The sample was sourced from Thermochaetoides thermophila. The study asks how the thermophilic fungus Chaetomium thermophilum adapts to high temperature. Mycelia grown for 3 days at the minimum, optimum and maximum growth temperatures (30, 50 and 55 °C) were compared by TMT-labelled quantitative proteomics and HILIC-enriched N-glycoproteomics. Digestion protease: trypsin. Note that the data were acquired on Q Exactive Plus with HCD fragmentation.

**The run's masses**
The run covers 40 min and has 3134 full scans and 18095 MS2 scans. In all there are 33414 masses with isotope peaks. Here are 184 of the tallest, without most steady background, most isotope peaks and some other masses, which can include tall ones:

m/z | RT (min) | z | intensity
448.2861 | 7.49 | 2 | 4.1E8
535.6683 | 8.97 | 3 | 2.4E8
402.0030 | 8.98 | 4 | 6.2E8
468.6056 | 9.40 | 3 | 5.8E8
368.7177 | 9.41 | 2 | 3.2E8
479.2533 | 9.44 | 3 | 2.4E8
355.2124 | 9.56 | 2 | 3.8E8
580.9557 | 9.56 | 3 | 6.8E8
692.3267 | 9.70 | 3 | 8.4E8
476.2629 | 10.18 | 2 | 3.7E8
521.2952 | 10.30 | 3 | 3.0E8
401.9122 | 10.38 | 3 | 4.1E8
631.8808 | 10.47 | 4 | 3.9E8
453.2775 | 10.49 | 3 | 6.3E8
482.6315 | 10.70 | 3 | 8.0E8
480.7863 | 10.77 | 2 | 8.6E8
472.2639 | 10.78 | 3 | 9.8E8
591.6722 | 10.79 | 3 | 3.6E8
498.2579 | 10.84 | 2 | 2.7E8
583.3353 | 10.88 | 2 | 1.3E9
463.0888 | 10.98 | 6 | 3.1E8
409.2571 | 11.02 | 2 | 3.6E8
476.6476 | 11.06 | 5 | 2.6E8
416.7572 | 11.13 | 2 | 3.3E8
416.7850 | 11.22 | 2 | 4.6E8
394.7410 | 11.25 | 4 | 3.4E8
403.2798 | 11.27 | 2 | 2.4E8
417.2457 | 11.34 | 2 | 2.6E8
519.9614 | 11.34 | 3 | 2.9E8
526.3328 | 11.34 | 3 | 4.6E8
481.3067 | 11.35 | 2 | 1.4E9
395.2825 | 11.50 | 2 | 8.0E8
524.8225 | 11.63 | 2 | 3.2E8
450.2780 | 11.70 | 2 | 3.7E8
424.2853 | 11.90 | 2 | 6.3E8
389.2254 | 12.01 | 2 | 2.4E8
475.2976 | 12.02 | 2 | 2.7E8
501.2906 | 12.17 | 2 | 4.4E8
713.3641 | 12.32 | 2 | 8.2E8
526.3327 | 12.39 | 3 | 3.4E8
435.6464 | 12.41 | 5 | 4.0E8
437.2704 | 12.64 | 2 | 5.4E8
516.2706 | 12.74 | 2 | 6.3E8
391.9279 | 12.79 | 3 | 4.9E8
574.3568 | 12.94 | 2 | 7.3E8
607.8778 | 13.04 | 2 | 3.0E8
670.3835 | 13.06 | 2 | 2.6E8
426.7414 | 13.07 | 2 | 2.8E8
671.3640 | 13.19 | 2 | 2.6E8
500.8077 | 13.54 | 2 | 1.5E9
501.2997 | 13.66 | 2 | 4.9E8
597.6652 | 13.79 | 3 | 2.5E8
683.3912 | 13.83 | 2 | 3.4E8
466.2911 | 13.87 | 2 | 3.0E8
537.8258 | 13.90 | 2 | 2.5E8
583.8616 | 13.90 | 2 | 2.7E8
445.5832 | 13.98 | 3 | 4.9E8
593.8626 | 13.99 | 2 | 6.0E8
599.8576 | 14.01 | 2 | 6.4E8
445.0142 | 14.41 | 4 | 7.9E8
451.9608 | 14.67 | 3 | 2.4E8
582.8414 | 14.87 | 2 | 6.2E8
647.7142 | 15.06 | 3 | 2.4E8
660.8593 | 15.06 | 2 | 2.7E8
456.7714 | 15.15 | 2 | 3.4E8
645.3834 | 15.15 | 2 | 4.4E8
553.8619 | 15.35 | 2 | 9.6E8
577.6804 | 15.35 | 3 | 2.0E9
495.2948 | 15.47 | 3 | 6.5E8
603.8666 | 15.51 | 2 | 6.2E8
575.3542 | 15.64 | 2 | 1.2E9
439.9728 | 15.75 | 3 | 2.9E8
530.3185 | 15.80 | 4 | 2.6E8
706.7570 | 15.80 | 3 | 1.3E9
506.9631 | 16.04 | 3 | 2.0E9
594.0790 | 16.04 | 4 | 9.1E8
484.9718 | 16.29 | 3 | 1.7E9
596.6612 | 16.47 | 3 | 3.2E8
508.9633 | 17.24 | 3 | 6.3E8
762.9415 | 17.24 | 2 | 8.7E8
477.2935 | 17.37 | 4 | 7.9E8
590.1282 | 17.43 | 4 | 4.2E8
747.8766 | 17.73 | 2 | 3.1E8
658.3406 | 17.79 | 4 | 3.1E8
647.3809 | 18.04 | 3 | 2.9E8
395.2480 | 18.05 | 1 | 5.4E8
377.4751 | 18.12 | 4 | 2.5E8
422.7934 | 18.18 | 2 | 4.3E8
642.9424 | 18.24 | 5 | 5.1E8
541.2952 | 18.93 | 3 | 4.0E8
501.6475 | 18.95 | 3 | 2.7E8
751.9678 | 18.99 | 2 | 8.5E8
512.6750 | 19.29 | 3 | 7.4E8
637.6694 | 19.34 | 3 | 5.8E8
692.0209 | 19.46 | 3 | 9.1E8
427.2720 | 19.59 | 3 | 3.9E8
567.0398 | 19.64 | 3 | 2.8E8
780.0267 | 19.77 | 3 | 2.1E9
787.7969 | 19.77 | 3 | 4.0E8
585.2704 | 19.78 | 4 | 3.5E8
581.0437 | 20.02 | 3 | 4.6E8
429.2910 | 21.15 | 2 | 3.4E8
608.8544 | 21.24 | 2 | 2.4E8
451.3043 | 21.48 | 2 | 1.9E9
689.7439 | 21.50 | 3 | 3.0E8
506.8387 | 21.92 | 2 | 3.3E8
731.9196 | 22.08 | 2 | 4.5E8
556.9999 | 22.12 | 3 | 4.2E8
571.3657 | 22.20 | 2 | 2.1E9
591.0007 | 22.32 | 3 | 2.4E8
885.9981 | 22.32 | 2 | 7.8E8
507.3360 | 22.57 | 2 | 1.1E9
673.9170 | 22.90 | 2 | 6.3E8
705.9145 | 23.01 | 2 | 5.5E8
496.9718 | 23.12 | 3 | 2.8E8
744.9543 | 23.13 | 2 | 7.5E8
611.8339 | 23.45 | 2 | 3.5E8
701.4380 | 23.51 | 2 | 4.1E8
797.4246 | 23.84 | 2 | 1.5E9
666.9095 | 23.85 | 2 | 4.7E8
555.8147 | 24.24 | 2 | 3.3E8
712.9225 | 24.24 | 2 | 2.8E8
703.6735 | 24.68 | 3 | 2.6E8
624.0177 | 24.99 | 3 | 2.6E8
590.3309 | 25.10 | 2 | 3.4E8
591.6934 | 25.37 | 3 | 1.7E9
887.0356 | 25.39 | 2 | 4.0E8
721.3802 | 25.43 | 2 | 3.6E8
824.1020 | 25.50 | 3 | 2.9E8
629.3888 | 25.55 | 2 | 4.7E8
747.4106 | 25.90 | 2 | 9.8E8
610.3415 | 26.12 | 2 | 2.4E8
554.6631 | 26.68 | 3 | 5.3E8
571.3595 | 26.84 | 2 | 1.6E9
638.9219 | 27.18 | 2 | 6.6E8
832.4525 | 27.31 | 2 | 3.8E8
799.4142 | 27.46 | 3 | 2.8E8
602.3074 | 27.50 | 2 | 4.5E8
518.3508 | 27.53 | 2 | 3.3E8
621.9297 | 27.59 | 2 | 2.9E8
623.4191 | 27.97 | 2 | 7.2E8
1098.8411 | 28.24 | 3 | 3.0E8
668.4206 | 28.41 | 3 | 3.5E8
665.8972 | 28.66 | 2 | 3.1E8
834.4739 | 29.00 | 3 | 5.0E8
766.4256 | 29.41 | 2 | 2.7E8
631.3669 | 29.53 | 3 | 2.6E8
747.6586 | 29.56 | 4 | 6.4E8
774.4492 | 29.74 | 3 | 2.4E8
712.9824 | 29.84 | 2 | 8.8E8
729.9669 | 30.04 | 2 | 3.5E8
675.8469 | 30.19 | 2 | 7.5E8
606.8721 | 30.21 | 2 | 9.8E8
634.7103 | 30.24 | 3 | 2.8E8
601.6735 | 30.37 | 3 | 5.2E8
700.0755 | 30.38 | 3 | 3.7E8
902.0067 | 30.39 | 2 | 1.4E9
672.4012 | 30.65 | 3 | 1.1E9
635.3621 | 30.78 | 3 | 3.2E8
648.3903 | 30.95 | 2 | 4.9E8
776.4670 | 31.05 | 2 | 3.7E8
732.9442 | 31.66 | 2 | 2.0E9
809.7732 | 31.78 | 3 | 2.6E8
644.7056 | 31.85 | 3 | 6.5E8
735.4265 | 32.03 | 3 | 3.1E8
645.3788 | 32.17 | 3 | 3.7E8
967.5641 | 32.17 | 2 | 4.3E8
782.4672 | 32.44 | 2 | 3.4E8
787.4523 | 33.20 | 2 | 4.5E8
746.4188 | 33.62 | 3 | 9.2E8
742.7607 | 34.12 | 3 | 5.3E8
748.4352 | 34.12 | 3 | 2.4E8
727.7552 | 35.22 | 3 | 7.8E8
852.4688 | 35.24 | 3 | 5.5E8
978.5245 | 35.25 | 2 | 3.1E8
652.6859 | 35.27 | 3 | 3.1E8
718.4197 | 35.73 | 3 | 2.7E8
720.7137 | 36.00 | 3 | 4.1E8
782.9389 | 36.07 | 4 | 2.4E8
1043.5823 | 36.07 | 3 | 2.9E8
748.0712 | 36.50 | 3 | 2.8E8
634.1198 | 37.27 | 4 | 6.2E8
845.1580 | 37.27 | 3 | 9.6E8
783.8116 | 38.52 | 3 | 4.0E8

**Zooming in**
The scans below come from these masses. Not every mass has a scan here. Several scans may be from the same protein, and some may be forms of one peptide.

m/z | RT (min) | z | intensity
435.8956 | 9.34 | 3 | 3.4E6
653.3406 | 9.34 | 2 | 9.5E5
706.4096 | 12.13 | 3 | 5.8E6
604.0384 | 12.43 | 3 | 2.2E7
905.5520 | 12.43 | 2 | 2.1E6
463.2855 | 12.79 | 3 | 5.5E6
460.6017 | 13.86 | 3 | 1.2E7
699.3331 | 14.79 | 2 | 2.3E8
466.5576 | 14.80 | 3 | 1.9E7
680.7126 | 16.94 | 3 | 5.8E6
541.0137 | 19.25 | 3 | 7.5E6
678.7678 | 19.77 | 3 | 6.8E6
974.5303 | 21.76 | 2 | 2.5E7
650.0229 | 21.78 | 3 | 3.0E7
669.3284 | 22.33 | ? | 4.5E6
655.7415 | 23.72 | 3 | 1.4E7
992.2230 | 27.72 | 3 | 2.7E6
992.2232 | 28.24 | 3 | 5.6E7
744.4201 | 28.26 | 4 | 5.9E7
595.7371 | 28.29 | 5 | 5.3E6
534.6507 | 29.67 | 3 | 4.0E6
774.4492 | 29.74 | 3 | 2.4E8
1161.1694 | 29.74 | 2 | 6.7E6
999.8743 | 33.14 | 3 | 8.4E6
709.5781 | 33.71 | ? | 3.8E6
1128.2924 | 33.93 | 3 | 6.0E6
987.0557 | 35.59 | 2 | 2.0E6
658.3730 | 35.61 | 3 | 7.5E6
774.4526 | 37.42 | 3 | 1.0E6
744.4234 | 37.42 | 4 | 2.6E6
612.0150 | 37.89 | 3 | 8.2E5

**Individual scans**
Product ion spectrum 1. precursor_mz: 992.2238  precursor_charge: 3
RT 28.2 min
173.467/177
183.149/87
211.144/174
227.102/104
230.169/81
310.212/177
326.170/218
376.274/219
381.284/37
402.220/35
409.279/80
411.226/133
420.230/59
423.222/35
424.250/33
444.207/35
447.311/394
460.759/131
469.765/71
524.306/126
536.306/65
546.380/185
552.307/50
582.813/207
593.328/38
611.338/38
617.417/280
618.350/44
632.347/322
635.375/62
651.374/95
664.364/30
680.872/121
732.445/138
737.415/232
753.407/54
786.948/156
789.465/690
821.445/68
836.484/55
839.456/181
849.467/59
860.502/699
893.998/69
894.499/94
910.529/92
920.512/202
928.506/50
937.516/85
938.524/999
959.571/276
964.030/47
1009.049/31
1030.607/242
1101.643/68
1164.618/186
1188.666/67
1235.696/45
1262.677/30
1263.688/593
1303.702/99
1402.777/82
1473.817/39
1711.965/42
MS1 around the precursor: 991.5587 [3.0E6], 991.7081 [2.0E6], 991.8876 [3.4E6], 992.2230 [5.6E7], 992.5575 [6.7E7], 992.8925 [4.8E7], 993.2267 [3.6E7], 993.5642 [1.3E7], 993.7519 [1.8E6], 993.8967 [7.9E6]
Assigned peaks: y1 (376.274), y2 (447.311), y3 (546.380), y4 (617.417), y5 (732.445), y6 (789.465), y7 (860.502), y8 (959.571), y9 (1030.607), y10 (1101.643), y11 (1188.666), y12 (1303.702), y13 (1402.777), y16 (1711.965), b2 (424.250), b3 (552.307), b4 (651.374), b6 (839.456), b6^2+ (420.230), b7 (938.524), b7^2+ (469.765), b9 (1164.618), b9^2+ (582.813), b10 (1263.688), b10^2+ (632.347), b11^2+ (680.872), b12 (1473.817), b12^2+ (737.415), b13^2+ (786.948), b14^2+ (836.484), b15^2+ (893.998), b16^2+ (937.516), b6-H2O (821.445), b6-H2O^2+ (411.226), b7-H2O (920.512), b7-H2O^2+ (460.759), b16-H2O^2+ (928.506), b17-H2O^2+ (964.030), a7 (910.529), a10 (1235.696), internal-PL-CO (183.149), internal-PL (211.144), internal-PE (227.102), internal-VPL (310.212), internal-VPE (326.170), internal-VPLV (409.279), internal-PEVP (423.222), internal-PLVVD (524.306), internal-PEVPL (536.306), internal-PLVVDS (611.338), internal-PEVPLV (635.375), cleaved tag (230.169), b15^2+ M+1 (894.499)
Match: [+229.1629]-GHQVSTVPEVPLVVDSAAVAGDAVAK[+229.1629] [secure, 99%]
From: 60S ribosomal protein L4-like protein (CTHT_0061540, G0SFC3, Chaetomium thermophilum)

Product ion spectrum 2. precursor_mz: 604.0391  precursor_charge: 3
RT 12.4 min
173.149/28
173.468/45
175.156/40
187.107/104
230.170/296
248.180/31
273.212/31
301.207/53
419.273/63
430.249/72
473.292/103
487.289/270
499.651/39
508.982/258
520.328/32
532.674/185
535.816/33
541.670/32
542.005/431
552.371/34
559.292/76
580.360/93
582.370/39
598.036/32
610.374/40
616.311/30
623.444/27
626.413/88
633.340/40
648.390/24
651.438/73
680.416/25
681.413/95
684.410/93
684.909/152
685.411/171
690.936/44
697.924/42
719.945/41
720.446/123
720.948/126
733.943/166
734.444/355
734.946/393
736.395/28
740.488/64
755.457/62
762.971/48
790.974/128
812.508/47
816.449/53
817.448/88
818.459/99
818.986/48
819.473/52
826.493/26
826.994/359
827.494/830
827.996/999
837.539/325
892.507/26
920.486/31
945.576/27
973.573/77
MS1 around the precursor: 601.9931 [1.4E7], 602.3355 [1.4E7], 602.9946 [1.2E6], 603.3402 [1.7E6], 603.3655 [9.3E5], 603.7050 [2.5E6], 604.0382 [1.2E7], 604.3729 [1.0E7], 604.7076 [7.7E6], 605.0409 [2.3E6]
Assigned peaks: y2 (187.107), y5 (740.488), y6 (837.539), y6^2+ (419.273), y8^2+ (626.413), y9^2+ (690.936), y10^2+ (755.457), b1 (301.207), b2 (430.249), b3 (559.292), b4 (616.311), b5 (973.573), b5^2+ (487.289), b6^2+ (535.816), b8^2+ (762.971), b9^2+ (812.508), a1 (273.212), a5 (945.576), precursor-H2O^3+ (598.036), cleaved tag (230.170)
Match: [+229.1629]-AEEGK[+229.1629]PPK[+229.1629]VPA [secure, 99%]
From: 60S ribosomal protein L4-like protein (CTHT_0061540, G0SFC3, Chaetomium thermophilum)

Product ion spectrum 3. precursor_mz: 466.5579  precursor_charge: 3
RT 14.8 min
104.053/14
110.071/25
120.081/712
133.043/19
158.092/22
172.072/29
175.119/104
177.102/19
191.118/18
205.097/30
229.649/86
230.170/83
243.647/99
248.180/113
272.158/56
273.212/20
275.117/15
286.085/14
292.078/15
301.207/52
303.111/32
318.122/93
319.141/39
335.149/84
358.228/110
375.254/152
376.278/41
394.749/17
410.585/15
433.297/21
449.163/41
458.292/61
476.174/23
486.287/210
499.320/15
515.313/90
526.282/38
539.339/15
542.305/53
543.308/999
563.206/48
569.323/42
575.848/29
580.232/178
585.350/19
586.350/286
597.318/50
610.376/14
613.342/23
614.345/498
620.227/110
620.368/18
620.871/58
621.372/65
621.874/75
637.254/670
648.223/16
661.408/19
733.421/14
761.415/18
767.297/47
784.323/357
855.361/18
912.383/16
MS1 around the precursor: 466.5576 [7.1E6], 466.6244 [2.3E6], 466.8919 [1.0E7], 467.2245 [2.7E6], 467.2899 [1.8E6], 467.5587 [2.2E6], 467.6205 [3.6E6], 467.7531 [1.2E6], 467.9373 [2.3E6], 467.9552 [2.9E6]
Assigned peaks: y1 (175.119), y2 (335.149), y4 (580.232), y5 (637.254), y6 (784.323), y7 (855.361), y8 (912.383), b1 (301.207), b2 (358.228), b3 (486.287), b4 (543.308), b5 (614.345), b6 (761.415), y1-NH3 (158.092), y2-NH3 (318.122), y3-NH3 (449.163), y4-NH3 (563.206), y5-NH3 (620.227), y6-NH3 (767.297), b4-NH3 (526.282), b5-NH3 (597.318), a1 (273.212), a3 (458.292), a4 (515.313), a5 (586.350), a6 (733.421), internal-GN (172.072), internal-FG-CO (177.102), internal-FG (205.097), internal-MC[+57.0215] (292.078), internal-GNM (303.111), internal-FGN (319.141), immonium M (104.053), immonium F (120.081), immonium C(cam) (133.043), cleaved tag (230.170)
Match: [+229.1629]-AGQGAFGNMC[+57.0215]R [secure, 99%]
From: 60S ribosomal protein L4-like protein (CTHT_0061540, G0SFC3, Chaetomium thermophilum)

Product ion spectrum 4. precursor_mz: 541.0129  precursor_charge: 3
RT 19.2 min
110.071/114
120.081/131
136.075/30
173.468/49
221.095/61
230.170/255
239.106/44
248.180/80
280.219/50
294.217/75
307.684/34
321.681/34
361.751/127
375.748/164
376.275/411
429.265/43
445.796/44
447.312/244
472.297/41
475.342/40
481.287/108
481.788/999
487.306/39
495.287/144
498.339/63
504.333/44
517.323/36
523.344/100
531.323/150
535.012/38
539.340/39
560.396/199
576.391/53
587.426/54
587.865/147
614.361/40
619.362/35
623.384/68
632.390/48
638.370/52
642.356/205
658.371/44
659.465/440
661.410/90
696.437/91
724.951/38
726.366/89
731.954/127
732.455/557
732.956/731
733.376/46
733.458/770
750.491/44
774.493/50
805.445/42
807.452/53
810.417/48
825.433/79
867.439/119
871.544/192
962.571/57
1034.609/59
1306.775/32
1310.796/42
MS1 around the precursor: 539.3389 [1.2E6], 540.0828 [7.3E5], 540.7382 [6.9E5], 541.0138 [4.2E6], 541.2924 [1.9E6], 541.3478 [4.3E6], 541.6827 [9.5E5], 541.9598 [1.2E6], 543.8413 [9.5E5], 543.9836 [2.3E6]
Assigned peaks: y1 (376.275), y2 (447.312), y3 (560.396), y4 (659.465), y5 (774.493), y6 (871.544), y7 (1034.609), b1 (587.426), b1^2+ (294.217), b2 (750.491), b2^2+ (375.748), b4 (962.571), b4^2+ (481.788), b5^2+ (531.323), b6^2+ (587.865), b7^2+ (623.384), b2-NH3 (733.458), precursor-H2O^3+ (535.012), immonium Y (136.075), cleaved tag (230.170)
Match: [+229.1629]-K[+229.1629]YPDVLAK[+229.1629] [secure, 99%]
From: DNA ligase (CTHT_0069830, G0SHF4, Chaetomium thermophilum)
Another precursor seems to contribute: [+229.1629]-HGAFIGGDDFK[+229.1629], charge 3, m/z 541.29; its peaks: b3 (495.287), y2 (523.344), y3 (638.370), b4 (642.356), y5 (810.417), y6 (867.439)

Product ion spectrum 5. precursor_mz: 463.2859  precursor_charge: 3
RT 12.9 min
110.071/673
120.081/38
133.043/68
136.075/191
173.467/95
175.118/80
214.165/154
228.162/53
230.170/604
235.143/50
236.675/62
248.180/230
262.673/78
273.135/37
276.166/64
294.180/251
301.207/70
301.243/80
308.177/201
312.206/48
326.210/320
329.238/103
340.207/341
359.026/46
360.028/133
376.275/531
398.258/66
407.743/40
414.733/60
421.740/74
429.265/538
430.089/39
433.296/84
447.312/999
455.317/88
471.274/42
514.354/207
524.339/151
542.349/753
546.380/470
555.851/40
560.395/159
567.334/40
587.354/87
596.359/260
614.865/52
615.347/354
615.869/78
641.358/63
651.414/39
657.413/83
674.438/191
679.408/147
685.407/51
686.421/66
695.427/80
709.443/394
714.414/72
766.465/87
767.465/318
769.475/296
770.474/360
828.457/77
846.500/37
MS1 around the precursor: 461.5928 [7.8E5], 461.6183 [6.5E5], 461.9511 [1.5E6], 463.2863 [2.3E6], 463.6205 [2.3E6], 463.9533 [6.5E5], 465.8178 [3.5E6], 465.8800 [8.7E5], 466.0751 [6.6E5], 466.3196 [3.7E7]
Assigned peaks: y1 (376.275), y2 (447.312), y3 (546.380), y4 (709.443), y5 (846.500), b1 (301.207), b2 (429.265), b3 (542.349), b4 (679.408), b4^2+ (340.207), b5^2+ (421.740), b6^2+ (471.274), b3-H2O (524.339), a3 (514.354), a4 (651.414), immonium H (110.071), immonium Y (136.075), cleaved tag (230.170)
Match: [+229.1629]-AQIHYVAK[+229.1629] [secure, 99%]
From: DNA ligase (CTHT_0069830, G0SHF4, Chaetomium thermophilum)

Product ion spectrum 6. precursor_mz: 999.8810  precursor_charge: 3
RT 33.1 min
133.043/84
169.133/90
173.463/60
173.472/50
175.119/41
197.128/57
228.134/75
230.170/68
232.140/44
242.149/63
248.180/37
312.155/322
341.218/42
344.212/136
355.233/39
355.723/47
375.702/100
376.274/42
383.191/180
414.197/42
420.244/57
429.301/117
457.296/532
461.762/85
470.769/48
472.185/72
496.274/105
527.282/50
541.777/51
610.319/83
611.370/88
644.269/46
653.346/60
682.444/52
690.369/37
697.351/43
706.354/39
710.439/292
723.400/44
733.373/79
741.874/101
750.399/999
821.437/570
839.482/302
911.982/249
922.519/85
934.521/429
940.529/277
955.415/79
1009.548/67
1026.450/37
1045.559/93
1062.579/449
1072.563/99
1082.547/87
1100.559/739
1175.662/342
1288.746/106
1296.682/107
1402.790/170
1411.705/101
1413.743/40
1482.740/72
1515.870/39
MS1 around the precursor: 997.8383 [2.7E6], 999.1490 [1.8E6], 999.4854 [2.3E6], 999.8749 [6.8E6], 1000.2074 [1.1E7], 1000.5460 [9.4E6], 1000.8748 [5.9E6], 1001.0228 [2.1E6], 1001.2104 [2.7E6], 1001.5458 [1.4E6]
Assigned peaks: y1 (175.119), y2 (232.140), y6 (653.346), y7 (750.399), y7^2+ (375.702), y8 (821.437), y9 (934.521), y10 (1062.579), y11 (1175.662), y12 (1288.746), y13 (1402.790), y14 (1515.870), b1 (344.212), b2 (457.296), b4 (611.370), b5 (710.439), b6 (839.482), b7 (940.529), b8 (1100.559), b10 (1296.682), b11 (1411.705), b12 (1482.740), y7-NH3 (733.373), y10-NH3 (1045.559), b7-H2O (922.519), b8-H2O (1082.547), a2 (429.301), a5 (682.444), a8 (1072.563), internal-PV-CO (169.133), internal-PV (197.128), internal-LN (228.134), internal-LQ (242.149), internal-PVD (312.155), internal-LNL (341.218), internal-LLQ (355.233), internal-PGVE (383.191), internal-DALN (414.197), internal-C[+57.0215]PVD (472.185), internal-PVDAL (496.274), internal-PVDALN (610.319), internal-PGVETC[+57.0215] (644.269), immonium C(cam) (133.043), cleaved tag (230.170)
Match: [+229.1629]-NIPGVETC[+57.0215]PVDALNLLQLAPGGH[+57.0215]LGR [outside chance, 35%]; something unlisted [favoured, 65%]
From: 60S ribosomal protein L4-like protein (CTHT_0061540, G0SFC3, Chaetomium thermophilum), if the peptide is right

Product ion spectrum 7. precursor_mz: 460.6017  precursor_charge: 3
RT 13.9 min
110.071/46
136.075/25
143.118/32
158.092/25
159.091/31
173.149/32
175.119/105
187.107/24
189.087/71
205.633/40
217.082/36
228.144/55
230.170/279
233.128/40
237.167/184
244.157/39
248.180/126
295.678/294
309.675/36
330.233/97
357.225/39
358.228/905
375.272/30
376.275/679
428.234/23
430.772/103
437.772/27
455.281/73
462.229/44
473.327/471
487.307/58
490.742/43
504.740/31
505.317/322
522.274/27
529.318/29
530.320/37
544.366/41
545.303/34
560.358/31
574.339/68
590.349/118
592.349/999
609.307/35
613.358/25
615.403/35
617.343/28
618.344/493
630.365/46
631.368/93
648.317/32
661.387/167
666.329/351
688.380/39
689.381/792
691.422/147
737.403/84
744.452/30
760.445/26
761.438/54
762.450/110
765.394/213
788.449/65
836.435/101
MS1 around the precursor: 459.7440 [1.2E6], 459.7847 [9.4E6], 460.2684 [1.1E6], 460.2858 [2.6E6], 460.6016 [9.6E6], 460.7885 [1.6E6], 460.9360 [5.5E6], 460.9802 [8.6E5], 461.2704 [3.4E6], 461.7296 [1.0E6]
Assigned peaks: y1 (376.275), y2 (505.317), y3 (592.349), y4 (691.422), y5 (762.450), b1 (358.228), b2 (455.281), b3 (618.344), b4 (689.381), b5 (788.449), y2-H2O (487.307), y2-H2O^2+ (244.157), y3-H2O (574.339), a1 (330.233), a3 (590.349), a4 (661.387), internal-VS (187.107), internal-SE-CO (189.087), internal-SE (217.082), immonium Y (136.075), cleaved tag (230.170)
Match: [+229.1629]-QPYAVSEK[+229.1629] [secure, 99%]
From: 60S ribosomal protein L4-like protein (CTHT_0061540, G0SFC3, Chaetomium thermophilum)

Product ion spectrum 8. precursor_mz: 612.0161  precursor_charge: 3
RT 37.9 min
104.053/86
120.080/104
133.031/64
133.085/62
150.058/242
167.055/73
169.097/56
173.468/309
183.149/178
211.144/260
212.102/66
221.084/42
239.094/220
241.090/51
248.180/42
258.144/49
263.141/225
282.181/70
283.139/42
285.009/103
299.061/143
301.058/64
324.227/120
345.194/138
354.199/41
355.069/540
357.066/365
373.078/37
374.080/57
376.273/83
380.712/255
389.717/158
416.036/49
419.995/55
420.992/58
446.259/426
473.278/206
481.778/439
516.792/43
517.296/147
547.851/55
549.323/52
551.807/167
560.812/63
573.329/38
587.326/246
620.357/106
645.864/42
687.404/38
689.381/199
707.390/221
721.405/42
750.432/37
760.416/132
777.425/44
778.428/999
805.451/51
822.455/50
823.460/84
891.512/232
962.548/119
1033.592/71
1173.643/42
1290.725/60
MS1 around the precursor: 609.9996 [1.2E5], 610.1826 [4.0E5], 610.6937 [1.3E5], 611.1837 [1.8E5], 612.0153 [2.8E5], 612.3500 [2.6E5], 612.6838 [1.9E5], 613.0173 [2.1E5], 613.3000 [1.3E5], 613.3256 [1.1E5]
Assigned peaks: y1 (150.058), y2 (263.141), y4 (473.278), b3 (549.323), b4 (620.357), b5 (707.390), b6 (778.428), b7 (891.512), b8 (962.548), b9 (1033.592), b12 (1290.725), b5-H2O (689.381), b6-H2O (760.416), b11-H2O (1173.643), a6 (750.432), internal-SAV (258.144), internal-APL (282.181), internal-PLL (324.227), immonium M (104.053), immonium F (120.080)
Match: [+229.1629]-FATASALAASAVAPLLM [secure, 99%]
From: 60S ribosomal protein L4-like protein (CTHT_0061540, G0SFC3, Chaetomium thermophilum)

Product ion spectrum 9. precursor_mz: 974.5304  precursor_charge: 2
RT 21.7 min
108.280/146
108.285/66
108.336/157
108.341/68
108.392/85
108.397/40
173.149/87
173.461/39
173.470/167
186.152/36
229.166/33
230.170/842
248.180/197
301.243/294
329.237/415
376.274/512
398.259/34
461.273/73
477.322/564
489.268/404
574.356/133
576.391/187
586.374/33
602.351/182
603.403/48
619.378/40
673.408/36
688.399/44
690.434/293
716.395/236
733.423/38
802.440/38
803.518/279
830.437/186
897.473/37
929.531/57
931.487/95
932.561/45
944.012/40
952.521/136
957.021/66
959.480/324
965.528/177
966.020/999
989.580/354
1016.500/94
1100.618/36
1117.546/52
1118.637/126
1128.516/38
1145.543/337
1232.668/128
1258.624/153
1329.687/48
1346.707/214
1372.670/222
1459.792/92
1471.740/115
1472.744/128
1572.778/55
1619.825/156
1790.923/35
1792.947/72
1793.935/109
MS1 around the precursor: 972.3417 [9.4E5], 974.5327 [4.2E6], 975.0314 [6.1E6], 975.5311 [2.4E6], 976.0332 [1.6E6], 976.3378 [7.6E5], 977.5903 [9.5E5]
Assigned peaks: y1 (376.274), y2 (477.322), y3 (576.391), y4 (690.434), y5 (803.518), y6 (932.561), y7 (989.580), y9 (1232.668), y10 (1346.707), y11 (1459.792), y12 (1619.825), b1 (329.237), b2 (489.268), b3 (602.351), b4 (716.395), b5 (830.437), b6 (959.480), b7 (1016.500), b8 (1145.543), b9 (1258.624), b10 (1372.670), b11 (1471.740), b12 (1572.778), y4-NH3 (673.408), y8-H2O (1100.618), y10-NH3 (1329.687), b8-NH3 (1128.516), a1 (301.243), a2 (461.273), a3 (574.356), a4 (688.399), a5 (802.440), a6 (931.487), a8 (1117.546), precursor-H2O^2+ (965.528), precursor-NH3^2+ (966.020), cleaved tag (230.170), b11 M+1 (1472.744)
Match: [+229.1629]-VC[+57.0215]LNNEGELNVTK[+229.1629] [secure, 99%]
From: Uncharacterized protein (CTHT_0028760, G0S7T6, Chaetomium thermophilum)

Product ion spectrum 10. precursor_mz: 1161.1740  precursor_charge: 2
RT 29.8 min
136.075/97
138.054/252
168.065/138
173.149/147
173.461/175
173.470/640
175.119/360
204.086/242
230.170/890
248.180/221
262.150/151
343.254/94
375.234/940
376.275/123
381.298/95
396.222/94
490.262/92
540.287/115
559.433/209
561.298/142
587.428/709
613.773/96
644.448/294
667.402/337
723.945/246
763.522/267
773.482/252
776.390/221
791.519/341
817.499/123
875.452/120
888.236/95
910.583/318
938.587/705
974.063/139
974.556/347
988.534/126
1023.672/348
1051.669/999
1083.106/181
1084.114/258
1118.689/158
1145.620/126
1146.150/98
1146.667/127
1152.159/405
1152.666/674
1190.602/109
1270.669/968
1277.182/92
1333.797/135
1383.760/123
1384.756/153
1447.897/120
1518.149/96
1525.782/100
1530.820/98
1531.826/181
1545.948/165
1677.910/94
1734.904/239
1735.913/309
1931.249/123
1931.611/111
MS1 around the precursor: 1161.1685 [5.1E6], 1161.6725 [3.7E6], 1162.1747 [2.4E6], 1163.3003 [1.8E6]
Assigned peaks: y1 (175.119), y2 (262.150), y3 (375.234), y4 (490.262), y5 (561.298), y7 (776.390), y8 (875.452), y9 (988.534), y12 (1270.669), y13 (1383.760), y14 (1530.820), y15 (1677.910), y16 (1734.904), b1 (587.428), b2 (644.448), b3 (791.519), b4 (938.587), b5 (1051.669), b8 (1333.797), b8^2+ (667.402), b9^2+ (723.945), b10 (1545.948), b10^2+ (773.482), b14^2+ (974.063), a1 (559.433), a3 (763.522), a5 (1023.672), precursor-H2O^2+ (1152.159), precursor-NH3^2+ (1152.666), internal-LPAN (396.222), cleaved tag (230.170), y13 M+1 (1384.756), y14 M+1 (1531.826), y16 M+1 (1735.913)
Match: [+229.1629]-K[+229.1629]GFFLPANIVSQADLSR [secure, 99%]
From: 60S ribosomal protein L4-like protein (CTHT_0061540, G0SFC3, Chaetomium thermophilum)

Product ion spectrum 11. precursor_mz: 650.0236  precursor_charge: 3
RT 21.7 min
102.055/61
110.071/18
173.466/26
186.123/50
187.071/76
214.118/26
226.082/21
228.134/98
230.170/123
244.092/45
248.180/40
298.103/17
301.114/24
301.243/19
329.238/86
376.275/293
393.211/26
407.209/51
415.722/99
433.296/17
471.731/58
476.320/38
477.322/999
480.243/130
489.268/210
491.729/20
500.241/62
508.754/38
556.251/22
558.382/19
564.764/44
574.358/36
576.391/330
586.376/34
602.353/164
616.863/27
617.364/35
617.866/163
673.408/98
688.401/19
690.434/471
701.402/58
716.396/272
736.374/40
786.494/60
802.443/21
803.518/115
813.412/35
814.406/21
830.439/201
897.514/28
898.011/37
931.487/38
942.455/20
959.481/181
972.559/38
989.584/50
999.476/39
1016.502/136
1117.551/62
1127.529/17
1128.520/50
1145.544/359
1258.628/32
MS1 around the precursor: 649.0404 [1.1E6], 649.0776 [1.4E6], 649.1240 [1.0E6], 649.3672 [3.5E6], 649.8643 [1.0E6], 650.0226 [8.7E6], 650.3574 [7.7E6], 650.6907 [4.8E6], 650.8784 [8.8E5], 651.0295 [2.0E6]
Same neutral mass as scan 9, in a different charge state and at about the same time. The peaks in common include that scan's b8, b9, y1, y2, y3, y4, y5 and y7.
Assigned peaks: y1 (376.275), y2 (477.322), y3 (576.391), y4 (690.434), y5 (803.518), y7 (989.584), b1 (329.238), b2 (489.268), b3 (602.353), b4 (716.396), b5 (830.439), b6 (959.481), b7 (1016.502), b8 (1145.544), b9 (1258.628), y3-H2O (558.382), y4-NH3 (673.408), y5-NH3 (786.494), y7-NH3 (972.559), b5-NH3 (813.412), b6-NH3 (942.455), b7-NH3 (999.476), b8-H2O (1127.529), b8-NH3 (1128.520), a1 (301.243), a3 (574.358), a4 (688.401), a5 (802.443), a6 (931.487), a8 (1117.551), internal-NV-CO (186.123), internal-EG (187.071), internal-NV (214.118), internal-NE-H2O (226.082), internal-LN (228.134), internal-NE (244.092), internal-NEG (301.114), immonium E (102.055), cleaved tag (230.170)
Match: [+229.1629]-VC[+57.0215]LNNEGELNVTK[+229.1629] [secure, 99%]
From: Uncharacterized protein (CTHT_0028760, G0S7T6, Chaetomium thermophilum)

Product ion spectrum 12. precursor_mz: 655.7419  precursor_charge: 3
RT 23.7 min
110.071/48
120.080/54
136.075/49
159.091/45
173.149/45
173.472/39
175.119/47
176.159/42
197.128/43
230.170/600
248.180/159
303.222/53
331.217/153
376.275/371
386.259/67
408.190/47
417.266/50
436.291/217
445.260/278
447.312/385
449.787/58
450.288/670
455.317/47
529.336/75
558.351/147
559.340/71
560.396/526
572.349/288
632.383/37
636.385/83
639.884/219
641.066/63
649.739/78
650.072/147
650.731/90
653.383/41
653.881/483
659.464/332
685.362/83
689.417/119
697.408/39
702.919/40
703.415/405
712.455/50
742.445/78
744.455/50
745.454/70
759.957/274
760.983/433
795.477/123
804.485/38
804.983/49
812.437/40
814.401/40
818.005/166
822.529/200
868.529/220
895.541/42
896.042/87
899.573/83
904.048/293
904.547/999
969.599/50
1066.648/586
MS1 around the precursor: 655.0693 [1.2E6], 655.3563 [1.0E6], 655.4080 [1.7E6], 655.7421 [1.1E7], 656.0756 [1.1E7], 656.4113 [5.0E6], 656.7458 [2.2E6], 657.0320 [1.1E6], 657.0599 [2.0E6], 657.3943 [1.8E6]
Assigned peaks: y1 (376.275), y2 (447.312), y3 (560.396), y4 (659.464), y5 (822.529), y6 (969.599), y7 (1066.648), y8^2+ (712.455), y9^2+ (760.983), y10^2+ (818.005), b1 (331.217), b2 (445.260), b4 (899.573), b4^2+ (450.288), b6^2+ (572.349), b7^2+ (653.881), b8^2+ (703.415), b9^2+ (759.957), b10^2+ (795.477), a1 (303.222), a2 (417.266), precursor-H2O^3+ (649.739), precursor-NH3^3+ (650.072), internal-PFY (408.190), internal-PK[+229.1629] (455.317), immonium F (120.080), immonium Y (136.075), cleaved tag (230.170)
Match: [+229.1629]-TNPK[+229.1629]PFYVLAK[+229.1629] [secure, 99%]
From: Histone deacetylase-like protein (CTHT_0004190, G0RZU2, Chaetomium thermophilum)

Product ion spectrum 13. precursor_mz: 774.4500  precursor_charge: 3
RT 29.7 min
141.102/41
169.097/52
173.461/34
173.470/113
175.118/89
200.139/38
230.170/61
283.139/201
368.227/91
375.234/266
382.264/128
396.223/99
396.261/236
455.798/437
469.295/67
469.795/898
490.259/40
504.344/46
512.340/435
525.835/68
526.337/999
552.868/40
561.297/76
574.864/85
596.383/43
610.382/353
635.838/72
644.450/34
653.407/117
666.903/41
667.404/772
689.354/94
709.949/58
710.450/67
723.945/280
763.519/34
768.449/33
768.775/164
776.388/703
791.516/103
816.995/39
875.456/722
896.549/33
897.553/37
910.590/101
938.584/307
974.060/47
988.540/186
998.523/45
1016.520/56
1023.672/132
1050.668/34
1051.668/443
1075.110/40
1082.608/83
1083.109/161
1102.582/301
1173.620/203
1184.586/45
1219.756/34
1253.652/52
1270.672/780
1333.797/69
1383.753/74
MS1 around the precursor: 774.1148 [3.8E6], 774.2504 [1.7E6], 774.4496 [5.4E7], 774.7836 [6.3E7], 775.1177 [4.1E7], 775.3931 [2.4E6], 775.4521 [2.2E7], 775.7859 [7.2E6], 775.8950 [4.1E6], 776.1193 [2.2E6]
Same neutral mass as scan 10, in a different charge state and at about the same time. Recurring here: that scan's y3, y4, y5, y7, y8, y9, y12 and y13.
Assigned peaks: y1 (175.118), y3 (375.234), y4 (490.259), y5 (561.297), y6 (689.354), y7 (776.388), y8 (875.456), y9 (988.540), y10 (1102.582), y11 (1173.620), y12 (1270.672), y12^2+ (635.838), y13 (1383.753), b2 (644.450), b3 (791.516), b3^2+ (396.261), b4 (938.584), b4^2+ (469.795), b5 (1051.668), b5^2+ (526.337), b6^2+ (574.864), b7 (1219.756), b7^2+ (610.382), b8 (1333.797), b8^2+ (667.404), b9^2+ (723.945), b11^2+ (816.995), b14^2+ (974.060), y12-NH3 (1253.652), a3 (763.519), a4 (910.590), a5 (1023.672), precursor-H2O^3+ (768.449), precursor-NH3^3+ (768.775), internal-PA-CO (141.102), internal-PA (169.097), internal-PAN (283.139), internal-LPAN (396.223), cleaved tag (230.170)
Match: [+229.1629]-K[+229.1629]GFFLPANIVSQADLSR [secure, 99%]
From: 60S ribosomal protein L4-like protein (CTHT_0061540, G0SFC3, Chaetomium thermophilum)

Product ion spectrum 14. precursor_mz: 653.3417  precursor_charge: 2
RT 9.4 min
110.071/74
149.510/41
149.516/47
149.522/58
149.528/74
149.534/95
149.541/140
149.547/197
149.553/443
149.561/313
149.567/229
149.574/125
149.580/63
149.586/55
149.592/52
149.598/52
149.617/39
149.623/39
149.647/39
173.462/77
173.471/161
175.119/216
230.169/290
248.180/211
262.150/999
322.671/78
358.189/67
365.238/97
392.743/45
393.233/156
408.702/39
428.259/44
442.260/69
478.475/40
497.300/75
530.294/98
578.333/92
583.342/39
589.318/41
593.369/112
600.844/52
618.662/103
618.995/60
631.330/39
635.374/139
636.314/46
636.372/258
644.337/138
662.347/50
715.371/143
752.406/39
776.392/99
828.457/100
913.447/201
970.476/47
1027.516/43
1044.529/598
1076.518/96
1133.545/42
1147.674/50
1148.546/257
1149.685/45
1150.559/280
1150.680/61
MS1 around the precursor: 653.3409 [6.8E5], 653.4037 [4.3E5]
Assigned peaks: y1 (175.119), y2 (262.150), y6 (662.347), y7 (776.392), y8 (913.447), b1 (393.233), b2 (530.294), b3 (644.337), b4 (715.371), b4^2+ (358.189), b5 (828.457), b7 (1044.529), y6-H2O^2+ (322.671), a1 (365.238), immonium H (110.071), cleaved tag (230.169)
Match: [+229.1629]-YHNAITDSR [secure, 99%]
From: Tetratricopeptide SHNi-TPR domain-containing protein (CTHT_0062470, G0SE53, Chaetomium thermophilum)

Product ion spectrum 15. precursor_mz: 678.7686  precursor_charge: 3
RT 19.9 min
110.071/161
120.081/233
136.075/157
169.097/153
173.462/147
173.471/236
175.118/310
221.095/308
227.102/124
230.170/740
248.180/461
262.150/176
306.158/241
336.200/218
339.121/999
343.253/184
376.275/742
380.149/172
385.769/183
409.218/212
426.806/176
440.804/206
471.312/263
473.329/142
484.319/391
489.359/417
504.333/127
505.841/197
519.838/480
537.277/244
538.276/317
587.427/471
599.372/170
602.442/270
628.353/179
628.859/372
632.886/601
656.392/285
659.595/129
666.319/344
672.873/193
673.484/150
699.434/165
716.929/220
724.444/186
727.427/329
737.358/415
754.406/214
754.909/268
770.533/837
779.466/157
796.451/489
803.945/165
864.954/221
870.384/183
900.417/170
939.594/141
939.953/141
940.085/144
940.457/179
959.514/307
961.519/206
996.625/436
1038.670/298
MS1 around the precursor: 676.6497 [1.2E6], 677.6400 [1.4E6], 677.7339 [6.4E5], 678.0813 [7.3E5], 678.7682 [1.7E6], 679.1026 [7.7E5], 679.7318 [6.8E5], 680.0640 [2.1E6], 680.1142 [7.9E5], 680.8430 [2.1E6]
Assigned peaks: y1 (376.275), y2 (489.359), y3 (602.442), y4 (673.484), y5 (770.533), y5^2+ (385.769), y7 (996.625), y12^2+ (724.444), b1 (587.427), b4^2+ (440.804), b5^2+ (484.319), b6 (1038.670), b6^2+ (519.838), b8^2+ (632.886), b10^2+ (716.929), cleaved tag (230.170)
Match: [+229.1629]-K[+229.1629]PPVSAPEPALIK[+229.1629] [secure, 99%]
From: DNA ligase (CTHT_0069830, G0SHF4, Chaetomium thermophilum)

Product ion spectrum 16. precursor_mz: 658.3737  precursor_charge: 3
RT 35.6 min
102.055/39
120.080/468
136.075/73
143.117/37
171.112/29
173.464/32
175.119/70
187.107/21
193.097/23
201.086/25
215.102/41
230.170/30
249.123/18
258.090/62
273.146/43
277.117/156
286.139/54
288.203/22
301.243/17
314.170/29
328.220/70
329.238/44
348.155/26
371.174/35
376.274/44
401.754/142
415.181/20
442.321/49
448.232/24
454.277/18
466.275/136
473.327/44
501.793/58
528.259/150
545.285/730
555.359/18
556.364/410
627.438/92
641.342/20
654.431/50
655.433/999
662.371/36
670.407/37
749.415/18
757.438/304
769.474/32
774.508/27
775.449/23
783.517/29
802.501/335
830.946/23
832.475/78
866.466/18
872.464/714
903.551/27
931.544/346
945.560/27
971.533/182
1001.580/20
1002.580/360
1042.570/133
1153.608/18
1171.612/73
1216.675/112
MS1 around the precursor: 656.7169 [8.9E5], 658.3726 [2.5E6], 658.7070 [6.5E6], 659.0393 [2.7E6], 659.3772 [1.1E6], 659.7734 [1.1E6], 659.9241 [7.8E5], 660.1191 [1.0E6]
Assigned peaks: y1 (175.119), y2 (288.203), y3 (448.232), y4 (545.285), y4^2+ (273.146), y6 (757.438), y7 (872.464), y8 (971.533), y9 (1042.570), y10 (1171.612), b1 (329.238), b2 (442.321), b3 (556.364), b4 (655.433), b5 (802.501), b6 (931.544), b7 (1002.580), b9 (1216.675), y4-NH3 (528.259), y5-NH3 (641.342), y10-H2O (1153.608), a1 (301.243), a4 (627.438), a5 (774.508), a6 (903.551), internal-AV-CO (143.117), internal-AV (171.112), internal-VD-CO (187.107), internal-EA (201.086), internal-VD (215.102), internal-FE-CO (249.123), internal-PC[+57.0215] (258.090), internal-FE (277.117), internal-AVD (286.139), internal-VDV (314.170), internal-FEA (348.155), internal-IPC[+57.0215] (371.174), internal-EAVD (415.181), immonium E (102.055), immonium F (120.080), cleaved tag (230.170)
Match: [+229.1629]-VLNVFEAVDVIPC[+57.0215]IR [secure, 99%]
From: CBS domain-containing protein (CTHT_0028950, G0S7V5, Chaetomium thermophilum)

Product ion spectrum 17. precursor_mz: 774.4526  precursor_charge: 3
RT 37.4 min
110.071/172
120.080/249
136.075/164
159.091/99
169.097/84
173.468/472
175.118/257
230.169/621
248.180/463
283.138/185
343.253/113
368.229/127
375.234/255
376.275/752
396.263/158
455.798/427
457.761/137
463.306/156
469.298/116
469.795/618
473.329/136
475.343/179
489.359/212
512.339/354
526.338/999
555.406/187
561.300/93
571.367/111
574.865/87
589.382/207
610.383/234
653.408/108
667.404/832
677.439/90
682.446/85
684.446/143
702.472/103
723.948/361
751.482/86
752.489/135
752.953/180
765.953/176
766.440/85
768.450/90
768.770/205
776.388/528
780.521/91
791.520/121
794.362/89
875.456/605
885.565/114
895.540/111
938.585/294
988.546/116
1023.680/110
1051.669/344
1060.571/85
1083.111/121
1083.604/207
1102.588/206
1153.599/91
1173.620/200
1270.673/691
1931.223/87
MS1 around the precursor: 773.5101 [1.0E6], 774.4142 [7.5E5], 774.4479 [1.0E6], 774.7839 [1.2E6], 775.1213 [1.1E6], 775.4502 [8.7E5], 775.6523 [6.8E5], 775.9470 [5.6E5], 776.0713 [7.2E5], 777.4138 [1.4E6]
Same neutral mass as scan 10, at another charge, but 8 min later. Shared peaks include that scan's b9^2+, y1, y3, y5, y7, y8, y9 and y12.
Assigned peaks: y1 (175.118), y3 (375.234), y5 (561.300), y7 (776.388), y8 (875.456), y9 (988.546), y10 (1102.588), y11 (1173.620), y12 (1270.673), b3 (791.520), b3^2+ (396.263), b4 (938.585), b4^2+ (469.795), b5 (1051.669), b5^2+ (526.338), b6^2+ (574.865), b7^2+ (610.383), b8^2+ (667.404), b9^2+ (723.948), a5 (1023.680), precursor-H2O^3+ (768.450), precursor-NH3^3+ (768.770), internal-PA (169.097), internal-PAN (283.138), immonium F (120.080), cleaved tag (230.169)
Match: [+229.1629]-K[+229.1629]GFFLPANIVSQADLSR [secure, 99%]
From: 60S ribosomal protein L4-like protein (CTHT_0061540, G0SFC3, Chaetomium thermophilum)

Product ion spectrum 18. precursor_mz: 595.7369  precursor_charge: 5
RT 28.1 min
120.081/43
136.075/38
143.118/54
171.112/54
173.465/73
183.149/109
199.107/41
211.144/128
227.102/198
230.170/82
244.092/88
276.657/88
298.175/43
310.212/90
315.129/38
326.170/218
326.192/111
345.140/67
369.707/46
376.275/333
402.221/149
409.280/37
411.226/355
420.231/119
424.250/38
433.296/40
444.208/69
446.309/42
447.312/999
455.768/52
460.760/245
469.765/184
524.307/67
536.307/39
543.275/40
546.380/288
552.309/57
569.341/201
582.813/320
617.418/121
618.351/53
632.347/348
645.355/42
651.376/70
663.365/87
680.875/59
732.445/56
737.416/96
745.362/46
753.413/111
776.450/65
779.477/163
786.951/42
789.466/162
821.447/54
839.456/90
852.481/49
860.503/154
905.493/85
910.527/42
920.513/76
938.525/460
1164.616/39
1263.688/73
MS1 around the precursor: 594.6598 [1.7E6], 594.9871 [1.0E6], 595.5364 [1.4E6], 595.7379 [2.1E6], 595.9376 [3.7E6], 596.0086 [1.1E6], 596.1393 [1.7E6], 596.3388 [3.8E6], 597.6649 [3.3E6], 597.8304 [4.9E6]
Same neutral mass as scan 1, in a different charge state and at about the same time. Shared peaks include that scan's b13^2+, y1, y2, y3, y4, y5, y6 and y7.
Assigned peaks: y1 (376.275), y2 (447.312), y3 (546.380), y4 (617.418), y5 (732.445), y6 (789.466), y7 (860.503), b2 (424.250), b3 (552.309), b3^2+ (276.657), b4 (651.376), b4^2+ (326.192), b5^2+ (369.707), b6 (839.456), b6^2+ (420.231), b7 (938.525), b7^2+ (469.765), b9 (1164.616), b9^2+ (582.813), b10 (1263.688), b10^2+ (632.347), b11^2+ (680.875), b12^2+ (737.416), b13^2+ (786.951), b6-H2O (821.447), b6-H2O^2+ (411.226), b7-H2O (920.513), b7-H2O^2+ (460.760), a7 (910.527), internal-AV-CO (143.118), internal-AV (171.112), internal-PL-CO (183.149), internal-PE-CO (199.107), internal-PL (211.144), internal-PE (227.102), internal-AGD (244.092), internal-TVP (298.175), internal-VPL (310.212), internal-AGDA (315.129), internal-VPE (326.170), internal-DSAA (345.140), internal-VPLV (409.280), internal-PLVVD (524.307), internal-PEVPL (536.307), cleaved tag (230.170)
Match: [+229.1629]-GHQVSTVPEVPLVVDSAAVAGDAVAK[+229.1629] [secure, 99%]
From: 60S ribosomal protein L4-like protein (CTHT_0061540, G0SFC3, Chaetomium thermophilum)

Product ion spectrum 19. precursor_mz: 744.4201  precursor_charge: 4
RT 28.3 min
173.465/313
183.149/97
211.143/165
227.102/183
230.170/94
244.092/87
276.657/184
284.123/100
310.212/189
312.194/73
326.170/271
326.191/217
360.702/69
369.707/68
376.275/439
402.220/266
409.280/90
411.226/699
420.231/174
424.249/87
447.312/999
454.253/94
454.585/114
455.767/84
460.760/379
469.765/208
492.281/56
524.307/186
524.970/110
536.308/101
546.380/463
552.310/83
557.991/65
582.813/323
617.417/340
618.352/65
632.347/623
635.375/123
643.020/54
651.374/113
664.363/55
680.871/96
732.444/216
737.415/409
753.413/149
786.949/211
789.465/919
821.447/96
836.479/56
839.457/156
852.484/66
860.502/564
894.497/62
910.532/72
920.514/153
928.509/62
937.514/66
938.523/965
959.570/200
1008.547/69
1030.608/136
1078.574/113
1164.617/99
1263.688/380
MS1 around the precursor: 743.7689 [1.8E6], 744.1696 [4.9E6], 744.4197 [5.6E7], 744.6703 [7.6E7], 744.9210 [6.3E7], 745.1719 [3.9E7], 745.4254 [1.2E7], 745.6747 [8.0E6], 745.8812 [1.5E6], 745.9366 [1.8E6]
The same neutral mass as scan 1, at another charge and at about the same time. Shared peaks include that scan's y2, y3, y4, y5, y6, y7, y8 and y9.
Assigned peaks: y1 (376.275), y2 (447.312), y3 (546.380), y4 (617.417), y5 (732.444), y6 (789.465), y7 (860.502), y8 (959.570), y9 (1030.608), b2 (424.249), b3 (552.310), b3^2+ (276.657), b4 (651.374), b4^2+ (326.191), b5^2+ (369.707), b6 (839.457), b6^2+ (420.231), b7 (938.523), b7^2+ (469.765), b9 (1164.617), b9^2+ (582.813), b10 (1263.688), b10^2+ (632.347), b11^2+ (680.871), b12^2+ (737.415), b13^2+ (786.949), b14^2+ (836.479), b16^2+ (937.514), b18^2+ (1008.547), b5-H2O^2+ (360.702), b6-H2O (821.447), b6-H2O^2+ (411.226), b7-H2O (920.514), b7-H2O^2+ (460.760), b16-H2O^2+ (928.509), a7 (910.532), internal-PL-CO (183.149), internal-PL (211.143), internal-PE (227.102), internal-AGD (244.092), internal-VPL (310.212), internal-VPE (326.170), internal-VPLV (409.280), internal-PLVVD (524.307), internal-PEVPL (536.308), internal-PEVPLV (635.375), cleaved tag (230.170)
Match: [+229.1629]-GHQVSTVPEVPLVVDSAAVAGDAVAK[+229.1629] [secure, 99%]
From: 60S ribosomal protein L4-like protein (CTHT_0061540, G0SFC3, Chaetomium thermophilum)

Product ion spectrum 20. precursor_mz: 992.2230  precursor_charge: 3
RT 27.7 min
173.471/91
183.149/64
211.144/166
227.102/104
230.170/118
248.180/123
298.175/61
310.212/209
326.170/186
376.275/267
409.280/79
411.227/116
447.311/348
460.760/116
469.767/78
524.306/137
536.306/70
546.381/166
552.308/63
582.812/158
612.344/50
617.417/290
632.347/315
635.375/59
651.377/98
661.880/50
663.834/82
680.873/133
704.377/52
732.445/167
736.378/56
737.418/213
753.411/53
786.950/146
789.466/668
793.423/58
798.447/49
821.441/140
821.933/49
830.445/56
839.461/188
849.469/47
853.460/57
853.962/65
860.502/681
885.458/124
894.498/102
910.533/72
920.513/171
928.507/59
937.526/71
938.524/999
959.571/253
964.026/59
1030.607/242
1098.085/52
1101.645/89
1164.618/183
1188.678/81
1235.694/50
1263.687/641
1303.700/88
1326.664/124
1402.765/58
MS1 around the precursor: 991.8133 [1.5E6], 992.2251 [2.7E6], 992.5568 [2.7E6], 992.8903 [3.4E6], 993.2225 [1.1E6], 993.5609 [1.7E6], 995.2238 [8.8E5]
The same neutral mass as scan 18, in a different charge state and at about the same time. The peaks in common include scan 18's b13^2+, y1, y2, y3, y4, y5, y6 and y7.
Assigned peaks: y1 (376.275), y2 (447.311), y3 (546.381), y4 (617.417), y5 (732.445), y6 (789.466), y7 (860.502), y8 (959.571), y9 (1030.607), y10 (1101.645), y11 (1188.678), y12 (1303.700), y13 (1402.765), b3 (552.308), b4 (651.377), b6 (839.461), b7 (938.524), b7^2+ (469.767), b9 (1164.618), b9^2+ (582.812), b10 (1263.687), b10^2+ (632.347), b11^2+ (680.873), b12^2+ (737.418), b13^2+ (786.950), b6-H2O (821.441), b6-H2O^2+ (411.227), b7-H2O (920.513), b7-H2O^2+ (460.760), b16-H2O^2+ (928.507), b17-H2O^2+ (964.026), a7 (910.533), a10 (1235.694), internal-PL-CO (183.149), internal-PL (211.144), internal-PE (227.102), internal-TVP (298.175), internal-VPL (310.212), internal-VPE (326.170), internal-VPLV (409.280), internal-PLVVD (524.306), internal-PEVPL (536.306), internal-PEVPLV (635.375), cleaved tag (230.170)
Match: [+229.1629]-GHQVSTVPEVPLVVDSAAVAGDAVAK[+229.1629] [secure, 99%]
From: 60S ribosomal protein L4-like protein (CTHT_0061540, G0SFC3, Chaetomium thermophilum)

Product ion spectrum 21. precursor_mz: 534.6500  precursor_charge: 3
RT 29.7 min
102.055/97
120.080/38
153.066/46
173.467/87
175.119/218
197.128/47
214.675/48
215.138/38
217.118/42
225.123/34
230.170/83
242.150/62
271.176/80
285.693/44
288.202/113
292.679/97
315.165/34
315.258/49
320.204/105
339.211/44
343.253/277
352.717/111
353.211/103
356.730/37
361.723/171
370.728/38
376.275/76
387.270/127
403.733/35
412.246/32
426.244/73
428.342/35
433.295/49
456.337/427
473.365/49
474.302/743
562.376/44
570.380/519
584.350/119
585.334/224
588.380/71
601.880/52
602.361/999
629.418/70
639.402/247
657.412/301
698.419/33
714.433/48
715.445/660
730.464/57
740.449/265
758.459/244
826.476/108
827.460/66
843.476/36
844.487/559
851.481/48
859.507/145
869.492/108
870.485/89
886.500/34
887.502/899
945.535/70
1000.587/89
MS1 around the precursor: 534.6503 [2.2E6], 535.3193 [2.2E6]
Assigned peaks: y1 (175.119), y2 (288.202), y3 (387.270), y4 (474.302), y5 (602.361), y6 (715.445), y7 (844.487), y8 (945.535), b1 (343.253), b2 (456.337), b3 (570.380), b4 (657.412), b5 (758.459), b6 (887.502), b7 (1000.587), y2-NH3 (271.176), y5-H2O (584.350), y5-NH3 (585.334), y5-H2O^2+ (292.679), y6-NH3 (698.419), y7-H2O (826.476), y7-NH3 (827.460), b4-H2O (639.402), b5-H2O (740.449), b6-H2O (869.492), a1 (315.258), a2 (428.342), a4 (629.418), a5 (730.464), a6 (859.507), internal-IQ (242.150), internal-INS (315.165), immonium E (102.055), cleaved tag (230.170)
Match: [+229.1629]-LINSTEIQSVLR [secure, 99%]
From: 60S ribosomal protein L4-like protein (CTHT_0061540, G0SFC3, Chaetomium thermophilum)

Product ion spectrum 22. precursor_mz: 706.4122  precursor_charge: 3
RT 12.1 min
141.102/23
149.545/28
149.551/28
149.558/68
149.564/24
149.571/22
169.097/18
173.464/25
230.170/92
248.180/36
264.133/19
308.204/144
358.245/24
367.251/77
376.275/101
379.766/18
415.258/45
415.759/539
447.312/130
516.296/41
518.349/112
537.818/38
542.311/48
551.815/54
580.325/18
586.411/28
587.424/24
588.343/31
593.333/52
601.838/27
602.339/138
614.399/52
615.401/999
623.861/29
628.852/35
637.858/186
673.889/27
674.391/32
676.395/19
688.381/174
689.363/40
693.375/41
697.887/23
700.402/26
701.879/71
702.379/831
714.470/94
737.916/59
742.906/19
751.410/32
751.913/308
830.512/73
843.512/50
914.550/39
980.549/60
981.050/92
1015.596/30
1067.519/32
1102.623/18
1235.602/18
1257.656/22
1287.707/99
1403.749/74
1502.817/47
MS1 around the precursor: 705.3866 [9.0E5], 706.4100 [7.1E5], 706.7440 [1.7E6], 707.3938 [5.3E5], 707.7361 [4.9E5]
Assigned peaks: y1 (376.275), y2 (447.312), y3 (518.349), y4 (615.401), y4^2+ (308.204), y5 (714.470), y6 (843.512), y7 (914.550), y8 (1015.596), y12 (1287.707), b1 (587.424), b2^2+ (358.245), b3 (830.512), b3^2+ (415.759), b6^2+ (516.296), b7 (1102.623), b7^2+ (551.815), b8^2+ (602.339), b9^2+ (637.858), b10 (1403.749), b10^2+ (702.379), b11 (1502.817), b11^2+ (751.913), b8-H2O^2+ (593.333), b9-H2O^2+ (628.852), b10-H2O^2+ (693.375), b11-H2O^2+ (742.906), precursor-H2O^3+ (700.402), internal-PA-CO (141.102), internal-PA (169.097), cleaved tag (230.170)
Match: [+229.1629]-K[+229.1629]QN[+0.9840]GGSATAEVPAAK[+229.1629] [secure, 99%]
From: Tetratricopeptide SHNi-TPR domain-containing protein (CTHT_0062470, G0SE53, Chaetomium thermophilum)

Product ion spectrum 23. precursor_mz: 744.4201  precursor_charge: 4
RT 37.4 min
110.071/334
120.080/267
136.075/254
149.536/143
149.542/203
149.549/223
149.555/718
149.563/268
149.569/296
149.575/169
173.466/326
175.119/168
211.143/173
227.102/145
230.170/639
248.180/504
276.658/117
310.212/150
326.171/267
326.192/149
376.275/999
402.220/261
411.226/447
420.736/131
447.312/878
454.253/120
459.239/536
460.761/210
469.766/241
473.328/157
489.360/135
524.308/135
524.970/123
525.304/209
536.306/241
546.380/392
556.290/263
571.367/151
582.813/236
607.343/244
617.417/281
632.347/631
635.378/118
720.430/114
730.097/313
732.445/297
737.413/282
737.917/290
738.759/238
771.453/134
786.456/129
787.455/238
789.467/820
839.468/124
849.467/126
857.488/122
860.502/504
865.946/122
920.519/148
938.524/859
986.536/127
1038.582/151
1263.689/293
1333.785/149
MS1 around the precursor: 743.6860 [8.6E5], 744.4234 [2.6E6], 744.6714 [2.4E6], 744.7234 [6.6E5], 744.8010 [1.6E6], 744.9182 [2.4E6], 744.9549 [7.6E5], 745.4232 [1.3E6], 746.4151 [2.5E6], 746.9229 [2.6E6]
The same precursor as scan 19, but 9 min later. The peaks in common include scan 19's b12^2+, y1, y2, y3, y4, y5, y6 and y7.
Assigned peaks: y1 (376.275), y2 (447.312), y3 (546.380), y4 (617.417), y5 (732.445), y6 (789.467), y7 (860.502), b3^2+ (276.658), b4^2+ (326.192), b7 (938.524), b7^2+ (469.766), b9^2+ (582.813), b10 (1263.689), b10^2+ (632.347), b12^2+ (737.413), y6-H2O (771.453), b6-H2O^2+ (411.226), b7-H2O (920.519), b7-H2O^2+ (460.761), a3 (524.308), internal-PL (211.143), internal-PE (227.102), internal-VPL (310.212), internal-VPE (326.171), internal-PEVPL (536.306), internal-PEVPLV (635.378), immonium H (110.071), cleaved tag (230.170), b12^2+ M+1 (737.917)
Match: [+229.1629]-GHQVSTVPEVPLVVDSAAVAGDAVAK[+229.1629] [secure, 99%]
From: 60S ribosomal protein L4-like protein (CTHT_0061540, G0SFC3, Chaetomium thermophilum)

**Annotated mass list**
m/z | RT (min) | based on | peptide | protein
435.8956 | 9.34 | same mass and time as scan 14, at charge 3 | [+229.1629]-YHNAITDSR | Tetratricopeptide SHNi-TPR domain-containing protein (G0SE53)
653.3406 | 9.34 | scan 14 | [+229.1629]-YHNAITDSR | Tetratricopeptide SHNi-TPR domain-containing protein (G0SE53)
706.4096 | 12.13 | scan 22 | [+229.1629]-K[+229.1629]QN[+0.9840]GGSATAEVPAAK[+229.1629] | Tetratricopeptide SHNi-TPR domain-containing protein (G0SE53)
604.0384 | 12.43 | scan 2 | [+229.1629]-AEEGK[+229.1629]PPK[+229.1629]VPA | 60S ribosomal protein L4-like protein (G0SFC3)
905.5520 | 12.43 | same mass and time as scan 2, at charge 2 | [+229.1629]-AEEGK[+229.1629]PPK[+229.1629]VPA | 60S ribosomal protein L4-like protein (G0SFC3)
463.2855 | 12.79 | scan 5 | [+229.1629]-AQIHYVAK[+229.1629] | DNA ligase (G0SHF4)
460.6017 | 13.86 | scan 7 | [+229.1629]-QPYAVSEK[+229.1629] | 60S ribosomal protein L4-like protein (G0SFC3)
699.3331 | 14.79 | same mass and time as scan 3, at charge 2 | [+229.1629]-AGQGAFGNMC[+57.0215]R | 60S ribosomal protein L4-like protein (G0SFC3)
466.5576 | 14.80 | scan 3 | [+229.1629]-AGQGAFGNMC[+57.0215]R | 60S ribosomal protein L4-like protein (G0SFC3)
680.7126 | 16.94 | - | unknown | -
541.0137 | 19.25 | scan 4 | [+229.1629]-K[+229.1629]YPDVLAK[+229.1629] | DNA ligase (G0SHF4)
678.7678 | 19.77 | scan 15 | [+229.1629]-K[+229.1629]PPVSAPEPALIK[+229.1629] | DNA ligase (G0SHF4)
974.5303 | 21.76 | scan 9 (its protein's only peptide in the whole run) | [+229.1629]-VC[+57.0215]LNNEGELNVTK[+229.1629] | Uncharacterized protein (G0S7T6) (rests on one peptide)
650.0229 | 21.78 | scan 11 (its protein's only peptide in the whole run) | [+229.1629]-VC[+57.0215]LNNEGELNVTK[+229.1629] | Uncharacterized protein (G0S7T6) (rests on one peptide)
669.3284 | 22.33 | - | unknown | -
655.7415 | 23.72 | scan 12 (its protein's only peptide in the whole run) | [+229.1629]-TNPK[+229.1629]PFYVLAK[+229.1629] | Histone deacetylase-like protein (G0RZU2) (rests on one peptide)
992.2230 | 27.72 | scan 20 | [+229.1629]-GHQVSTVPEVPLVVDSAAVAGDAVAK[+229.1629] | 60S ribosomal protein L4-like protein (G0SFC3)
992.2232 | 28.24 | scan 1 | [+229.1629]-GHQVSTVPEVPLVVDSAAVAGDAVAK[+229.1629] | 60S ribosomal protein L4-like protein (G0SFC3)
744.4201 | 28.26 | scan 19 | [+229.1629]-GHQVSTVPEVPLVVDSAAVAGDAVAK[+229.1629] | 60S ribosomal protein L4-like protein (G0SFC3)
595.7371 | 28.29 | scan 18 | [+229.1629]-GHQVSTVPEVPLVVDSAAVAGDAVAK[+229.1629] | 60S ribosomal protein L4-like protein (G0SFC3)
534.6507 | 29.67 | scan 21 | [+229.1629]-LINSTEIQSVLR | 60S ribosomal protein L4-like protein (G0SFC3)
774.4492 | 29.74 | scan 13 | [+229.1629]-K[+229.1629]GFFLPANIVSQADLSR | 60S ribosomal protein L4-like protein (G0SFC3)
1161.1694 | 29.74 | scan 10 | [+229.1629]-K[+229.1629]GFFLPANIVSQADLSR | 60S ribosomal protein L4-like protein (G0SFC3)
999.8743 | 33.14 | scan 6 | [+229.1629]-NIPGVETC[+57.0215]PVDALNLLQLAPGGH[+57.0215]LGR (only a guess) | 60S ribosomal protein L4-like protein (G0SFC3), if the peptide is right
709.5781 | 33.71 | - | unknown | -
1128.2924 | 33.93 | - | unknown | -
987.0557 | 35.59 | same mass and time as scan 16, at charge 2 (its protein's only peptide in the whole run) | [+229.1629]-VLNVFEAVDVIPC[+57.0215]IR | CBS domain-containing protein (G0S7V5) (rests on one peptide)
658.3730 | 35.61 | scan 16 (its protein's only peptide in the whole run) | [+229.1629]-VLNVFEAVDVIPC[+57.0215]IR | CBS domain-containing protein (G0S7V5) (rests on one peptide)
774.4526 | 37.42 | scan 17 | [+229.1629]-K[+229.1629]GFFLPANIVSQADLSR | 60S ribosomal protein L4-like protein (G0SFC3)
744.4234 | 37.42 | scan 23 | [+229.1629]-GHQVSTVPEVPLVVDSAAVAGDAVAK[+229.1629] | 60S ribosomal protein L4-like protein (G0SFC3)
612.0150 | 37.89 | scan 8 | [+229.1629]-FATASALAASAVAPLLM | 60S ribosomal protein L4-like protein (G0SFC3)

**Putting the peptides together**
- Scans 1, 2, 3, 7, 8, 10, 13, 17, 18, 19, 20, 21 and 23: 7 peptides of 60S ribosomal protein L4-like protein (CTHT_0061540, G0SFC3, Chaetomium thermophilum). These scans cover residues 49-56, 86-96, 121-137, 140-165, 273-301 and 346-356 of its 365 residues. Scan 6 may belong here too.
- Scans 4, 5 and 15: 3 peptides of DNA ligase (CTHT_0069830, G0SHF4, Chaetomium thermophilum). These scans cover residues 133-145, 495-502 and 537-544 of its 863 residues.
- Scans 14 and 22: 2 peptides of Tetratricopeptide SHNi-TPR domain-containing protein (CTHT_0062470, G0SE53, Chaetomium thermophilum). These scans cover residues 128-142 and 260-268 of its 455 residues.